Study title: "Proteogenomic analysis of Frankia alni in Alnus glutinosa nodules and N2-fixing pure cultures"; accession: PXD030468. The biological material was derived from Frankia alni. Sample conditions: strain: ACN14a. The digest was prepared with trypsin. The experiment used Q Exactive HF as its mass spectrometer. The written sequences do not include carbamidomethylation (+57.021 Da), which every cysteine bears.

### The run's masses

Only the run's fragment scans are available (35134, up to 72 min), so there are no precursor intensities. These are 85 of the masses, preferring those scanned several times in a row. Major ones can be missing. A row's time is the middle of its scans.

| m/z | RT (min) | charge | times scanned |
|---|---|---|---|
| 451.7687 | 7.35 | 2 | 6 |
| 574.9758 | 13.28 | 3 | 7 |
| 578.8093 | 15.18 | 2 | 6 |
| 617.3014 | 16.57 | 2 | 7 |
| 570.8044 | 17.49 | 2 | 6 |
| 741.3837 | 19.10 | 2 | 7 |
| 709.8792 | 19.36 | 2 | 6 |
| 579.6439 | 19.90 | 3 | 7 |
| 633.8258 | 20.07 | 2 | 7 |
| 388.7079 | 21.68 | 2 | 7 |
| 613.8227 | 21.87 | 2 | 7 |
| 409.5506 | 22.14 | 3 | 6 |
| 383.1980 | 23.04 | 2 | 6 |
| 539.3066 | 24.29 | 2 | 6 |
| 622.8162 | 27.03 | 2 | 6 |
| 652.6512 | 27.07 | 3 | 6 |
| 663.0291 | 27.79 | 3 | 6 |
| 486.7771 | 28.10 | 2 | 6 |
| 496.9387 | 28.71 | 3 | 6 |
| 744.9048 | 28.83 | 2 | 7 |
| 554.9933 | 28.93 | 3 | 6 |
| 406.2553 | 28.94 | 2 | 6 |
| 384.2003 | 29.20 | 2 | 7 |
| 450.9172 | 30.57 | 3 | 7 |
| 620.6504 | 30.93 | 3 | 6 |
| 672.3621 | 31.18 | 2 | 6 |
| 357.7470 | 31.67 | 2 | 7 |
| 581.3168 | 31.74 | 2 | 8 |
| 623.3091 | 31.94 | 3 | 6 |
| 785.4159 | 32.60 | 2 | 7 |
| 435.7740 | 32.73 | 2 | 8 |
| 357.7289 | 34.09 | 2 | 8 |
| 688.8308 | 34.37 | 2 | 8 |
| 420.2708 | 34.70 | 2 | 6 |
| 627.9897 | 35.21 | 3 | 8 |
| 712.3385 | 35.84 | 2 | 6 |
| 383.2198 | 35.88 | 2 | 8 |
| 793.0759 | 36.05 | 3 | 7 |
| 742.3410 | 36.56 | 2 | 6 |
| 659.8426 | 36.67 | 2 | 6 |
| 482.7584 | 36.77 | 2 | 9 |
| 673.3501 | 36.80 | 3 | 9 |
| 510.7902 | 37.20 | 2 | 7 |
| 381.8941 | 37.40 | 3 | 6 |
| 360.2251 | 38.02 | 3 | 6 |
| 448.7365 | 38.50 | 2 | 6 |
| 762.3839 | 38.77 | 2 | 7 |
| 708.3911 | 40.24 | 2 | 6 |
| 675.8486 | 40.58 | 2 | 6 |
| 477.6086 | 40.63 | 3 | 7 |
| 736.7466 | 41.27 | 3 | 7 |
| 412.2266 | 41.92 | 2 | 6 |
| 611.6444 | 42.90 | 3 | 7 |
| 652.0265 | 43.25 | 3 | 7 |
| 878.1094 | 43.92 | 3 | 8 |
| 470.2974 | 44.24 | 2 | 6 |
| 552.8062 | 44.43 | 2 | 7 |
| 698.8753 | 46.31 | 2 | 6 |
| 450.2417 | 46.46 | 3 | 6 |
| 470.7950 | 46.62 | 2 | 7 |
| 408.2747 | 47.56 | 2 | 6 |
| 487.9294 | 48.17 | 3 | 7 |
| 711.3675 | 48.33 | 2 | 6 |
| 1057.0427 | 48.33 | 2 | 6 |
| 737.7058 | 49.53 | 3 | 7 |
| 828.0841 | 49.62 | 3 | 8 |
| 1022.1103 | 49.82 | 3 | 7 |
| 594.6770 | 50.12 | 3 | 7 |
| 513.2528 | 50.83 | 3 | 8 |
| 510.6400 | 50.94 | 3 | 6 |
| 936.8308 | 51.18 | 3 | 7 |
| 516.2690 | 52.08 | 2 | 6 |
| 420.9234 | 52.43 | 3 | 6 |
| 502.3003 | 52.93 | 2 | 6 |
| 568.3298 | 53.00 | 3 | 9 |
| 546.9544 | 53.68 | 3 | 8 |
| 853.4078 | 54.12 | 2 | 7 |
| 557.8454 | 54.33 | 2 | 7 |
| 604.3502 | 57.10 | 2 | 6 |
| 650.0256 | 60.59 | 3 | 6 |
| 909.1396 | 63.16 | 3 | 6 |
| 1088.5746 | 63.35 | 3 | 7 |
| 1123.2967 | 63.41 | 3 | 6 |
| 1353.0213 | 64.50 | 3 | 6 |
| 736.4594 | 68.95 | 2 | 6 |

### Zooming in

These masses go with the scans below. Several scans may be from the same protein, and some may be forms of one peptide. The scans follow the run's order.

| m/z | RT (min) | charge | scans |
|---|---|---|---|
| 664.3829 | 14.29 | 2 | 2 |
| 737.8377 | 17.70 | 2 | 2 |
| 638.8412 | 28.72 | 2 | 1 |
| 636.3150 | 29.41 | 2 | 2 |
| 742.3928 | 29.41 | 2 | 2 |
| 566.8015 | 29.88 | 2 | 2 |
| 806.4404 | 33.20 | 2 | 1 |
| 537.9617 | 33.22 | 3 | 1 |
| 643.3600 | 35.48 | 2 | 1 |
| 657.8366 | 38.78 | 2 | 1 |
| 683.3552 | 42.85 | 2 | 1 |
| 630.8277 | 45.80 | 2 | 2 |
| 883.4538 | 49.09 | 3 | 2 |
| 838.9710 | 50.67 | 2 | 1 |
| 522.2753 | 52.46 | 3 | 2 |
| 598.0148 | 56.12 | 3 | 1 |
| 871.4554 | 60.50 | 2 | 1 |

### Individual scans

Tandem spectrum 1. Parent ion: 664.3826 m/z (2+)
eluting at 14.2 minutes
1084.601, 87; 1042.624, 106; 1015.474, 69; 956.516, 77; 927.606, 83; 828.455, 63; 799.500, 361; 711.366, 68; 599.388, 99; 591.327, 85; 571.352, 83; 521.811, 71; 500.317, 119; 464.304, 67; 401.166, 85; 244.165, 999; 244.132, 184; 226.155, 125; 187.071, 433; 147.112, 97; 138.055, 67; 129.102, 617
Best candidate: GEVDKSIVGAKPK
Match probability: 99%
Assignments: y1 = 147.112 | y2 = 244.165 | y5 = 500.317 | y6 = 599.388 | y8 = 799.500 | y9 = 927.606 | y9^2 = 464.304 | y10 = 1042.624 | y10^2 = 521.811 | y11^2 = 571.352 | b2 = 187.071 | b4 = 401.166 | b8 = 828.455 | b10 = 956.516 | b11 = 1084.601 | b12^2 = 591.327 | y1-H2O = 129.102 | y2-H2O = 226.155 | b7-H2O = 711.366

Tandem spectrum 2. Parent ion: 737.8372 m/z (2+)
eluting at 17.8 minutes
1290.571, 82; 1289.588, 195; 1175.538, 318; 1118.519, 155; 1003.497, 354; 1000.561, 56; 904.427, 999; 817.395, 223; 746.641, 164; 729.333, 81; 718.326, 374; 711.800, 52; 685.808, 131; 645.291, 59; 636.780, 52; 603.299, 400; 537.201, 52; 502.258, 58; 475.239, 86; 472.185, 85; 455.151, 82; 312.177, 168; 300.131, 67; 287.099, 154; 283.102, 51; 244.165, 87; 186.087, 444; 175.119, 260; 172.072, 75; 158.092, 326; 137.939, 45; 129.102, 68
Best candidate: none found

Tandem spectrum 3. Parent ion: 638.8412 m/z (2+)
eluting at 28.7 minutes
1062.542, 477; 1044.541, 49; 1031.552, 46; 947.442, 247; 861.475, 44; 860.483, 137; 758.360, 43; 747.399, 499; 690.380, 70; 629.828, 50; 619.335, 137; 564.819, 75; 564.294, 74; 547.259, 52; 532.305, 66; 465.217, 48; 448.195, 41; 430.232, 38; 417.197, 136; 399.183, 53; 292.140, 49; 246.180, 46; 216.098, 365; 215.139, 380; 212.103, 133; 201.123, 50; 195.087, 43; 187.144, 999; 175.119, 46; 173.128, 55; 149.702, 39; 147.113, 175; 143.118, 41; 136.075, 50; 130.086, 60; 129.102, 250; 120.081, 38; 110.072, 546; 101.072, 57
Best candidate: TLSDLGASGQTVK
Match probability: 99%
Assignments: y1 = 147.113 | y2 = 246.180 | y5 = 532.305 | y6 = 619.335 | y7 = 690.380 | y8 = 747.399 | y9 = 860.483 | y11 = 1062.542 | b2 = 215.139 | b4 = 417.197 | y1-H2O = 129.102 | y1-NH3 = 130.086 | y11-H2O = 1044.541 | b4-H2O = 399.183 | a2 = 187.144 | LS-CO internal = 173.128 | LS internal = 201.123 | GAS internal = 216.098 | imm. Q = 101.072

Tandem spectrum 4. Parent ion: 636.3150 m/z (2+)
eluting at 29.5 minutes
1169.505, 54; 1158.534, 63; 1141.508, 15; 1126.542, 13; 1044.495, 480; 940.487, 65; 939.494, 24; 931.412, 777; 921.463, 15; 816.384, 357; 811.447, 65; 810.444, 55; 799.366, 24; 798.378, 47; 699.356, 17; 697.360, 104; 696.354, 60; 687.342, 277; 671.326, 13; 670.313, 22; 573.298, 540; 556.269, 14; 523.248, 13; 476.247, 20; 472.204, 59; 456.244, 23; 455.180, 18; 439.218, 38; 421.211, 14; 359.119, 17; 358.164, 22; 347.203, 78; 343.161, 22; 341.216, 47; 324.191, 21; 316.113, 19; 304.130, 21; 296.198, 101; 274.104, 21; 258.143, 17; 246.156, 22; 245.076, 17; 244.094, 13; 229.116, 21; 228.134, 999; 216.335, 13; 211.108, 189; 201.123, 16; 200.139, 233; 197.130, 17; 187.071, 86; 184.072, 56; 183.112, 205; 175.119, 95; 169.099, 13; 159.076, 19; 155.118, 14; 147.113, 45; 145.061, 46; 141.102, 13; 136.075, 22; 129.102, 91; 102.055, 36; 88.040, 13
Best candidate: LNIDENPETAR
Match probability: 99%
Assignments: y1 = 175.119 | y2 = 246.156 | y3 = 347.203 | y4 = 476.247 | y5 = 573.298 | y6 = 687.342 | y7 = 816.384 | y8 = 931.412 | y9 = 1044.495 | y10 = 1158.534 | b2 = 228.134 | b3 = 341.216 | b4 = 456.244 | y5-NH3 = 556.269 | y6-NH3 = 670.313 | y7-H2O = 798.378 | y10-NH3 = 1141.508 | b2-NH3 = 211.108 | b3-NH3 = 324.191 | b4-NH3 = 439.218 | a2 = 200.139 | ID-CO internal = 201.123 | ID internal = 229.116 | EN internal = 244.094 | DE internal = 245.076 | NID internal = 343.161 | DEN internal = 359.119 | NIDE internal = 472.204 | imm. D = 88.040 | imm. E = 102.055

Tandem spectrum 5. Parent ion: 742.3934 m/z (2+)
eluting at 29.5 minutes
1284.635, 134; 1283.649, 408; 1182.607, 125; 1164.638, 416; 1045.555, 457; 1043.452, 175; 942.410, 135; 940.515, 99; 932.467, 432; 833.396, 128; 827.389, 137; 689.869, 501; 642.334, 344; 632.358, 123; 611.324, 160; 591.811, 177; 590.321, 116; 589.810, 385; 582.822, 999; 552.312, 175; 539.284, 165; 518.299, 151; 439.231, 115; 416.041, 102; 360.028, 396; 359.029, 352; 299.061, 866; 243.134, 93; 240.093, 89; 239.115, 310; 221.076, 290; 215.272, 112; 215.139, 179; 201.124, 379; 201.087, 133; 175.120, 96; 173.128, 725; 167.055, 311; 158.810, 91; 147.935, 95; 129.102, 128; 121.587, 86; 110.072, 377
Best candidate: TVTHLVRVEEVDS
Match probability: 99%
Assignments: y2 = 221.076 | y7 = 833.396 | y8 = 932.467 | y9 = 1045.555 | y10 = 1182.607 | y10^2 = 591.811 | y11 = 1283.649 | y11^2 = 642.334 | b2 = 201.124 | b4 = 439.231 | b5 = 552.312 | b9^2 = 518.299 | b10 = 1164.638 | b10^2 = 582.822 | b11^2 = 632.358 | b12^2 = 689.869 | a2 = 173.128 | TH internal = 239.115 | imm. H = 110.072

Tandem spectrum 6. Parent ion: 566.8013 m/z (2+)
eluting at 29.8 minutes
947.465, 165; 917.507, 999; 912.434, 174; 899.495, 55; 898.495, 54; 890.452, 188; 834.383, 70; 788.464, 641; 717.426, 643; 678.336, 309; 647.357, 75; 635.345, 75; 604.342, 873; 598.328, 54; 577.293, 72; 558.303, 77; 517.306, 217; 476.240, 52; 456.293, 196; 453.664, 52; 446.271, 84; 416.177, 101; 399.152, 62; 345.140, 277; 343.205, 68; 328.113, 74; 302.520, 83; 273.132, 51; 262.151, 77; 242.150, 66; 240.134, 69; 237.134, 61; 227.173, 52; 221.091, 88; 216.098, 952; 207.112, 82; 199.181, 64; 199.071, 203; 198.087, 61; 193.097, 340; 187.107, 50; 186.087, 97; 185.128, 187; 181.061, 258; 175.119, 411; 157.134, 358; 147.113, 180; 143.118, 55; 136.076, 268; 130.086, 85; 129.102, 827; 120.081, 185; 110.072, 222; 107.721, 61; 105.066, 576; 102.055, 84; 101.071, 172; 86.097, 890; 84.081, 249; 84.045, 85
Best candidate: SQEALSAAISR
Match probability: 99%
Assignments: y1 = 175.119 | y2 = 262.151 | y4 = 446.271 | y5 = 517.306 | y6 = 604.342 | y7 = 717.426 | y8 = 788.464 | y9 = 917.507 | b2 = 216.098 | b3 = 345.140 | b4 = 416.177 | y9-H2O = 899.495 | b2-H2O = 198.087 | b2-NH3 = 199.071 | b3-NH3 = 328.113 | b4-NH3 = 399.152 | AL-CO internal = 157.134 | AL internal = 185.128 | imm. E-H2O = 84.045 | imm. L/I = 86.097 | imm. Q = 101.071 | imm. E = 102.055

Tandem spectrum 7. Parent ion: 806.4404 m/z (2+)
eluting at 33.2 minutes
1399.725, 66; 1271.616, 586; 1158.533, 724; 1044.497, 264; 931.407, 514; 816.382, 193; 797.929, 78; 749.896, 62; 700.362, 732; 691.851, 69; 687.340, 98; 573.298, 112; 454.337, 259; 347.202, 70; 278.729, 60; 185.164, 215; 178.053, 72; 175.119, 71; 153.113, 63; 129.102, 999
Compared with scan 4, the neutral mass is about 340.25 Da heavier. The peaks in common include that scan's y1, y3, y5, y6, y7, y8, y9 and y10.
Best candidate: IVKLNIDENPETAR
Match probability: 99%
Assignments: y1 = 175.119 | y3 = 347.202 | y5 = 573.298 | y6 = 687.340 | y7 = 816.382 | y8 = 931.407 | y9 = 1044.497 | y10 = 1158.533 | y11 = 1271.616 | y12 = 1399.725 | y12^2 = 700.362 | y13^2 = 749.896 | b4 = 454.337 | y12-NH3^2 = 691.851 | a2 = 185.164 | parent-NH3^2 = 797.929

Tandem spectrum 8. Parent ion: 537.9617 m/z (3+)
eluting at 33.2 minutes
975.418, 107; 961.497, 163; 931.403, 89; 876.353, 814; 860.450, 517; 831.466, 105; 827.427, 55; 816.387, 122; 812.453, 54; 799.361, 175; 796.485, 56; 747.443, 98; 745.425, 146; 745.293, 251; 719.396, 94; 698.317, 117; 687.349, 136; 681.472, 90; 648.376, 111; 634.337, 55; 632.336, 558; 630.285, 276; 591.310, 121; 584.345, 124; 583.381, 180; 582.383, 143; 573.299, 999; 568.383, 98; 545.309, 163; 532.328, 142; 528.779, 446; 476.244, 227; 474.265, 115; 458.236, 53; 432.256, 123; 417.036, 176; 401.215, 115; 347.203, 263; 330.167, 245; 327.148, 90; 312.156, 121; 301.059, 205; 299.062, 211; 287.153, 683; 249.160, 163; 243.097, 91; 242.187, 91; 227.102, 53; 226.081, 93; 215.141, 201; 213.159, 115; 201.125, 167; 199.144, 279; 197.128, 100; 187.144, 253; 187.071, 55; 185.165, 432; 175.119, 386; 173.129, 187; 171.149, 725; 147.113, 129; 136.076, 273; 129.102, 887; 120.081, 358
The same neutral mass as scan 7, at another charge and at about the same time. Recurring here: that scan's y1, y3, y5, y6, y7 and y8.
Best candidate: IVKLNIDENPETAR
Match probability: 99%
Assignments: y1 = 175.119 | y3 = 347.203 | y4 = 476.244 | y5 = 573.299 | y5^2 = 287.153 | y6 = 687.349 | y7 = 816.387 | y8 = 931.403 | b2 = 213.159 | b5 = 568.383 | b6 = 681.472 | b7 = 796.485 | b13^2 = 719.396 | y4-H2O = 458.236 | y7-NH3 = 799.361 | a2 = 185.165

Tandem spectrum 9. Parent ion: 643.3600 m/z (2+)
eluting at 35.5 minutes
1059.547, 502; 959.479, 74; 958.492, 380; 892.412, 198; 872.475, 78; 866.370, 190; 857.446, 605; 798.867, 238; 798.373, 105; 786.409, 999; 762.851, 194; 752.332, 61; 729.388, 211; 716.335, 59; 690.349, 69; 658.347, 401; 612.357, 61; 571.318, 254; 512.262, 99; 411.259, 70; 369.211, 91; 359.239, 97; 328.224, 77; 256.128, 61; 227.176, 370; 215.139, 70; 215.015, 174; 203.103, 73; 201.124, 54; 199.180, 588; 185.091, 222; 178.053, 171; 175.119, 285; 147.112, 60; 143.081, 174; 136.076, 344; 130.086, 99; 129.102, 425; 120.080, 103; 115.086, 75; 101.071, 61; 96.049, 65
Best candidate: ILTTAGASPDALR
Match probability: 99%
Assignments: y1 = 175.119 | y3 = 359.239 | y5 = 571.318 | y6 = 658.347 | y7 = 729.388 | y8 = 786.409 | y9 = 857.446 | y10 = 958.492 | y11 = 1059.547 | b2 = 227.176 | b3 = 328.224 | b4-H2O = 411.259 | a2 = 199.180 | SP internal = 185.091 | TT internal = 203.103 | LT internal = 215.139 | ASP internal = 256.128

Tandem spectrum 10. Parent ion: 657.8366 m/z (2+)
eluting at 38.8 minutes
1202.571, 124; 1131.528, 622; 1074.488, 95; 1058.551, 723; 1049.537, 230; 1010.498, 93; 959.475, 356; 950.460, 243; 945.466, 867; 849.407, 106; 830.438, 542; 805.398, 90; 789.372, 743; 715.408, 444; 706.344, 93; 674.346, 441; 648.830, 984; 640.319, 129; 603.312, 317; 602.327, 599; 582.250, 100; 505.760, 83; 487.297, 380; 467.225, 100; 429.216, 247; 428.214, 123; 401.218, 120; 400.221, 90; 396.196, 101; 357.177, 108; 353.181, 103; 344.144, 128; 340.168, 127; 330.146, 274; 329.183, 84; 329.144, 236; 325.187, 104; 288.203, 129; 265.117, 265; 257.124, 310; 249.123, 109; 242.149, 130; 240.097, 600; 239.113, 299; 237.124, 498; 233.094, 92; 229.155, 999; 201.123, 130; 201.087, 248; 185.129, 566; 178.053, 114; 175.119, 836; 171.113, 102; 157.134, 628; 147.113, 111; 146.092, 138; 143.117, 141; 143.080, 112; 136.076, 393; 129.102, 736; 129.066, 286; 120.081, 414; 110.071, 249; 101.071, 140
Best candidate: QQIDDIDAQLR
Match probability: 99%
Assignments: y1 = 175.119 | y2 = 288.203 | y4 = 487.297 | y5 = 602.327 | y6 = 715.408 | y7 = 830.438 | y8 = 945.466 | y9 = 1058.551 | b2 = 257.124 | b2-H2O = 239.113 | b2-NH3 = 240.097 | b3-NH3 = 353.181 | b4-H2O = 467.225 | b5-H2O = 582.250 | a1 = 101.071 | parent-H2O^2 = 648.830 | IDD internal = 344.144 | QID internal = 357.177 | IDAQ internal = 428.214

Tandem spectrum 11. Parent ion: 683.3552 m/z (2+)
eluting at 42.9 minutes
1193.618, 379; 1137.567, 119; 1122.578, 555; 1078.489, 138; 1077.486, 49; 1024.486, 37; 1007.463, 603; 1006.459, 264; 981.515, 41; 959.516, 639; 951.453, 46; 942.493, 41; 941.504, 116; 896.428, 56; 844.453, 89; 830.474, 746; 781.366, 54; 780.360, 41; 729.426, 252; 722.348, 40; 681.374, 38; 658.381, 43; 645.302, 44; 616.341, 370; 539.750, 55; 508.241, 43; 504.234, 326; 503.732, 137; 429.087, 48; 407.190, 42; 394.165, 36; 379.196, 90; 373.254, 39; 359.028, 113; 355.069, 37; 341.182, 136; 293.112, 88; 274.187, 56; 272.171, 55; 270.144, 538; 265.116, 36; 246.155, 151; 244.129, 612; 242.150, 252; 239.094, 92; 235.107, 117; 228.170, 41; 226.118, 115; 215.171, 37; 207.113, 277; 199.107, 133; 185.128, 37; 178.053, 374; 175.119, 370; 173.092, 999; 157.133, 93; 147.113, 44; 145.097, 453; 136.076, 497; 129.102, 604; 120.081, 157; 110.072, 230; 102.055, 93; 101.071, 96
Best candidate: not identified

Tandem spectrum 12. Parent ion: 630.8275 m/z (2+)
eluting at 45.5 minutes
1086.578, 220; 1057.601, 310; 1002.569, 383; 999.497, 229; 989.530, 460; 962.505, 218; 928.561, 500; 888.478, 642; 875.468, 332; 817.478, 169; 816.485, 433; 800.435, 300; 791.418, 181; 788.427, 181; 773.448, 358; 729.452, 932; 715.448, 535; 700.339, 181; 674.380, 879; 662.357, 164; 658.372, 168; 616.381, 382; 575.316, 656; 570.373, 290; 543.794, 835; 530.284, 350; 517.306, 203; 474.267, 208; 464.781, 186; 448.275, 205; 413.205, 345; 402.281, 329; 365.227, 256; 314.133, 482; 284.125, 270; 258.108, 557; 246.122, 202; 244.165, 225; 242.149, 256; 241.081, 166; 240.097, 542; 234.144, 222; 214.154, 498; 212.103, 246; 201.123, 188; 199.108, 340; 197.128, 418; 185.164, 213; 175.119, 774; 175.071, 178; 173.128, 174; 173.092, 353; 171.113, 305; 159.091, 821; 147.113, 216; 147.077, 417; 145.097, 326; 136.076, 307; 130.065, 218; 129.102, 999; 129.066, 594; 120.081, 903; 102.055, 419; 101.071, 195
Best candidate: SSPTDVVTALDR
Match probability: 98%
Assignments: y1 = 175.119 | y4 = 474.267 | y5 = 575.316 | y6 = 674.380 | y7 = 773.448 | y8 = 888.478 | y9 = 989.530 | y10 = 1086.578 | y10^2 = 543.794 | b2 = 175.071 | a2 = 147.077 | PTD internal = 314.133 | PTDV internal = 413.205

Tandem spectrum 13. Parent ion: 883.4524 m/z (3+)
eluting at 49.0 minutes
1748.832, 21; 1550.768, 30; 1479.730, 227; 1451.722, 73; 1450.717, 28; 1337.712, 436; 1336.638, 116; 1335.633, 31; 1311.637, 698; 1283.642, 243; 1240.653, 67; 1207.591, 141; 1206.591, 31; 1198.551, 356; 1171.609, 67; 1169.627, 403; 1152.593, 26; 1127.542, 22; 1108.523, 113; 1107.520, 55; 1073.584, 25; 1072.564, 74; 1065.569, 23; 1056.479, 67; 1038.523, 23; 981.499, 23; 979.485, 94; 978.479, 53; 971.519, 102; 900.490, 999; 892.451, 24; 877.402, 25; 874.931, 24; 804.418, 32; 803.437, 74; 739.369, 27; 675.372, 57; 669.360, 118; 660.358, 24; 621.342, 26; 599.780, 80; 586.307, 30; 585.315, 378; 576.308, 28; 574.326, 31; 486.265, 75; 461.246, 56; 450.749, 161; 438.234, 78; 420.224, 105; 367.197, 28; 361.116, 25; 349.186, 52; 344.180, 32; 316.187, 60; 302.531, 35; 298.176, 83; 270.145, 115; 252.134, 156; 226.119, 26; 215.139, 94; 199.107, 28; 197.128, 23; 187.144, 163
Best candidate: MDNLVDRPDAAIPAPTAPGATLTGAGR
Match probability: 99%
Assignments: y5 = 461.246 | y6 = 574.326 | y7 = 675.372 | y9 = 803.437 | y10 = 900.490 | y10^2 = 450.749 | y11 = 971.519 | y11^2 = 486.265 | y12 = 1072.564 | y13 = 1169.627 | y13^2 = 585.315 | y14 = 1240.653 | y15 = 1337.712 | y15^2 = 669.360 | b3 = 361.116 | b9 = 1056.479 | b11 = 1198.551 | b11^2 = 599.780 | b12 = 1311.637 | b14 = 1479.730 | b17 = 1748.832 | b17^2 = 874.931 | y13-NH3 = 1152.593 | y13-H2O^2 = 576.308 | y15-H2O^2 = 660.358 | b20-H2O^2 = 978.479 | a12 = 1283.642 | a14 = 1451.722 | TL-CO internal = 187.144 | TL-H2O internal = 197.128 | PT internal = 199.107 | TL internal = 215.139 | APG internal = 226.119 | APT-H2O internal = 252.134 | APT internal = 270.145 | TLT-H2O internal = 298.176 | TLT internal = 316.187 | PAPT internal = 367.197 | PAPTA internal = 438.234

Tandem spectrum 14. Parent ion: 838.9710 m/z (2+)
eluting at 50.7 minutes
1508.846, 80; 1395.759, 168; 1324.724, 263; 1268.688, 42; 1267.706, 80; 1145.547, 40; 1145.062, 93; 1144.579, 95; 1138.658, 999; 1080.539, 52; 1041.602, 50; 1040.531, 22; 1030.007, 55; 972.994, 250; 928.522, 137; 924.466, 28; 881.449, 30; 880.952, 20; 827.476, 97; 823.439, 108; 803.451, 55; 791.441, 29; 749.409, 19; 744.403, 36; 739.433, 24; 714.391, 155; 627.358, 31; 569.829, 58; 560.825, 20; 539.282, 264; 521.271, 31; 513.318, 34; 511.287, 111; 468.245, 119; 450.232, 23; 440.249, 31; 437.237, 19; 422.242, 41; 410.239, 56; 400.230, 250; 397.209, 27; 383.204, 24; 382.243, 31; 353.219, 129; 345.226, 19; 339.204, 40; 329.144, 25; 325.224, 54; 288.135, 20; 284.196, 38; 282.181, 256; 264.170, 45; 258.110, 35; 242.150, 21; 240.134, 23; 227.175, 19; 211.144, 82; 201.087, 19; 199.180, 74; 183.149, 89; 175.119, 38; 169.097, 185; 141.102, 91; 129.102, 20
Best candidate: APLAGEPLTISNIPAGR
Match probability: 99%
Assignments: y1 = 175.119 | y4 = 400.230 | y5 = 513.318 | y6 = 627.358 | y7 = 714.391 | y8 = 827.476 | y9 = 928.522 | y10 = 1041.602 | y11 = 1138.658 | y11^2 = 569.829 | y12 = 1267.706 | y13 = 1324.724 | y14 = 1395.759 | y15 = 1508.846 | y16^2 = 803.451 | b2 = 169.097 | b3 = 282.181 | b4 = 353.219 | b5 = 410.239 | b6 = 539.282 | y4-NH3 = 383.204 | y11-H2O^2 = 560.825 | b3-H2O = 264.170 | b6-H2O = 521.271 | a2 = 141.102 | a4 = 325.224 | a5 = 382.243 | a6 = 511.287 | PL-CO internal = 183.149 | PL internal = 211.144 | LAG internal = 242.150 | AGE internal = 258.110 | PLAG internal = 339.204 | GEPL internal = 397.209 | PLAGE internal = 468.245

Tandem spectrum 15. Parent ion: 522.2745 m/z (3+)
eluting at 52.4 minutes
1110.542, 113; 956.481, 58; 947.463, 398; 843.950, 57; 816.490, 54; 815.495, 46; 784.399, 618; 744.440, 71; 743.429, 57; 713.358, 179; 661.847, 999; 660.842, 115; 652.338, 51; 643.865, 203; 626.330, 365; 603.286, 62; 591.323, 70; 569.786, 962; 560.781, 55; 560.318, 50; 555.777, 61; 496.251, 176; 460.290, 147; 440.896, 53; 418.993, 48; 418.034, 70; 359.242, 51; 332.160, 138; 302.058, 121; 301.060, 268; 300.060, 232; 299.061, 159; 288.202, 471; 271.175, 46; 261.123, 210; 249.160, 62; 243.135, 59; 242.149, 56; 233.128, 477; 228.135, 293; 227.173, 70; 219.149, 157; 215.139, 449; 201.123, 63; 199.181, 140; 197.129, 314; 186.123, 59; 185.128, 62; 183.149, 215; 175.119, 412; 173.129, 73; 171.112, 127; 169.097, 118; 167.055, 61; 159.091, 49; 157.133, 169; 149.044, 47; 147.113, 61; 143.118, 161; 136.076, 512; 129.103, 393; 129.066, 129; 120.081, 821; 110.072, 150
Best candidate: EIALFREDMTALR
Match probability: 99%
Assignments: y1 = 175.119 | y2 = 288.202 | y3 = 359.242 | y4 = 460.290 | y5 = 591.323 | y8^2 = 496.251 | y9^2 = 569.786 | y10^2 = 626.330 | y11^2 = 661.847 | b2 = 243.135 | y2-NH3 = 271.175 | y9-H2O^2 = 560.781 | b8-H2O = 956.481 | a2 = 215.139 | IA-CO internal = 157.133 | IA internal = 185.128 | imm. F = 120.081

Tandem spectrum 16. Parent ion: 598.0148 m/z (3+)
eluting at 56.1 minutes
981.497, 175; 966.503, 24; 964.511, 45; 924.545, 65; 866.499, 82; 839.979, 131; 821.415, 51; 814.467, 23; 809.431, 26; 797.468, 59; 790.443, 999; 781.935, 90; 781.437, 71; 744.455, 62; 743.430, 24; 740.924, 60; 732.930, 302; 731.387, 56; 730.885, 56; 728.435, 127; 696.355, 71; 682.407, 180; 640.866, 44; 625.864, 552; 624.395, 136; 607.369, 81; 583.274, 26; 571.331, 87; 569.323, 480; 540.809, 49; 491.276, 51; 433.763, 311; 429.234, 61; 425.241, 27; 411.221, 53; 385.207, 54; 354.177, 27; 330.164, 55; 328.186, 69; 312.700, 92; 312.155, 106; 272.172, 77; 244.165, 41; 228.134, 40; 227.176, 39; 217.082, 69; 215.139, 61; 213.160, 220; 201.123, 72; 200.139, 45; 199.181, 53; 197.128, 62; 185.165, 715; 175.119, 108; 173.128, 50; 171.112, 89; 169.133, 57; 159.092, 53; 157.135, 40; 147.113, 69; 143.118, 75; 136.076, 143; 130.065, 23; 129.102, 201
Best candidate: LVDTLLGVDLEPVRPR
Match probability: 99%
Assignments: y1 = 175.119 | y2 = 272.172 | y5 = 624.395 | y5^2 = 312.700 | y7^2 = 433.763 | y8^2 = 491.276 | y9^2 = 540.809 | y10^2 = 569.323 | y11^2 = 625.864 | y12^2 = 682.407 | y13^2 = 732.930 | y14^2 = 790.443 | y15^2 = 839.979 | b2 = 213.160 | b3 = 328.186 | b4 = 429.234 | y5-NH3 = 607.369 | y14-H2O^2 = 781.437 | y14-NH3^2 = 781.935 | b4-H2O = 411.221 | a2 = 185.165 | LG-CO internal = 143.118 | PV-CO internal = 169.133 | LG internal = 171.112 | PV internal = 197.128 | LL-CO internal = 199.181 | TL internal = 215.139 | DT internal = 217.082 | LL internal = 227.176 | DTL-H2O internal = 312.155 | DTL internal = 330.164 | LGVD internal = 385.207

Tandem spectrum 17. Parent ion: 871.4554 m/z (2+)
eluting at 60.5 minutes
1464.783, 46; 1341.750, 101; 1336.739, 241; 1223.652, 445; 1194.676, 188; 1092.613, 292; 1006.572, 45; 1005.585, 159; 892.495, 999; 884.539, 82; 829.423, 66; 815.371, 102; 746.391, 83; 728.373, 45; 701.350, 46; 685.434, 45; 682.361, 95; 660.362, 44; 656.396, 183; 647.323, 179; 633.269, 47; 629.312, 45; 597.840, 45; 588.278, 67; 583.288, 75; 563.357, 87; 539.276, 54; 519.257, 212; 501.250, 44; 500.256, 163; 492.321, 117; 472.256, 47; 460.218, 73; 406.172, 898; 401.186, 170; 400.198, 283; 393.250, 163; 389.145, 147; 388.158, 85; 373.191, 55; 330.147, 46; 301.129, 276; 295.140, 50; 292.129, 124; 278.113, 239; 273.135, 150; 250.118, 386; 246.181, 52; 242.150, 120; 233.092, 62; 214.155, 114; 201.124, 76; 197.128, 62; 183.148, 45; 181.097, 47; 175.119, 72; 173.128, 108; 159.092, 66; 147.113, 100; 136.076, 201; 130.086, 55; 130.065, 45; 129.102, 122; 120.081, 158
Best candidate: NYQIMSIPTMAVFVK
Match probability: 99%
Assignments: y1 = 147.113 | y2 = 246.181 | y3 = 393.250 | y4 = 492.321 | y5 = 563.357 | y8 = 892.495 | y9 = 1005.585 | y10 = 1092.613 | y11 = 1223.652 | y12 = 1336.739 | b2 = 278.113 | b3 = 406.172 | b4 = 519.257 | y1-H2O = 129.102 | y1-NH3 = 130.086 | y12-NH3^2 = 660.362 | b3-H2O = 388.158 | b3-NH3 = 389.145 | b4-H2O = 501.250 | b5-NH3 = 633.269 | a2 = 250.118 | SI-CO internal = 173.128 | SI internal = 201.124 | QI-CO internal = 214.155 | QI internal = 242.150 | YQ internal = 292.129 | PTM internal = 330.147 | QIM internal = 373.191 | PTMA internal = 401.186 | PTMAV internal = 500.256 | PTMAVF internal = 647.323 | imm. F = 120.081 | imm. Y = 136.076

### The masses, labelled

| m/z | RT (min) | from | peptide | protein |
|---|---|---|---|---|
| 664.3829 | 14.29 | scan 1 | GEVDKSIVGAKPK | trxA |
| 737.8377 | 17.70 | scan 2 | unknown | - |
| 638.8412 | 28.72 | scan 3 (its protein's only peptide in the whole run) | TLSDLGASGQTVK | Amino acid ABC transporter amino acid-binding protein (Q0RB36) (rests on one peptide) |
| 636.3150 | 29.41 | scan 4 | LNIDENPETAR | trxA |
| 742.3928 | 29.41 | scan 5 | TVTHLVRVEEVDS | rpmD |
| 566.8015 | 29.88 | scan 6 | SQEALSAAISR | clpB |
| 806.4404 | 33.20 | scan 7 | IVKLNIDENPETAR | trxA |
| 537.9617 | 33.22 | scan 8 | IVKLNIDENPETAR | trxA |
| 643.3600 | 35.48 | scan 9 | ILTTAGASPDALR | clpB |
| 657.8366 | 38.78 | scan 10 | QQIDDIDAQLR | Chorismate mutase domain-containing protein (Q0RCY2) |
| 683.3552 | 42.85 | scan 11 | unknown | - |
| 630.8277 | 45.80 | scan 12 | SSPTDVVTALDR | suhB |
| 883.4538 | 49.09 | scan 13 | MDNLVDRPDAAIPAPTAPGATLTGAGR | Chorismate mutase domain-containing protein (Q0RCY2) |
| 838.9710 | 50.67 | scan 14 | APLAGEPLTISNIPAGR | Chorismate mutase domain-containing protein (Q0RCY2) |
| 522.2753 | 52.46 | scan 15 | EIALFREDMTALR | mshC |
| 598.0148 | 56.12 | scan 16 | LVDTLLGVDLEPVRPR | mshC |
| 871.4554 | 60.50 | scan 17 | NYQIMSIPTMAVFVK | trxA |

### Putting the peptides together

- Scans 1, 4, 7, 8 and 17: 4 peptides of Thioredoxin (trxA, Q0RAP5). These scans cover residues 55-96 of its 107 residues.
- Scans 6 and 9: 2 peptides of Chaperone protein ClpB (clpB, Q0RBC0). These scans cover residues 10-20 and 126-138 of its 872 residues.
- Scans 10, 13 and 14: 3 peptides of Chorismate mutase domain-containing protein (FRAAL6068, Q0RCY2). These scans cover residues 1-55 of its 118 residues.
- Scans 15 and 16: 2 peptides of L-cysteine:1D-myo-inositol 2-amino-2-deoxy-alpha-D-glucopyranoside ligase (mshC, Q0RLV2). These scans cover residues 79-91 and 396-411 of its 413 residues.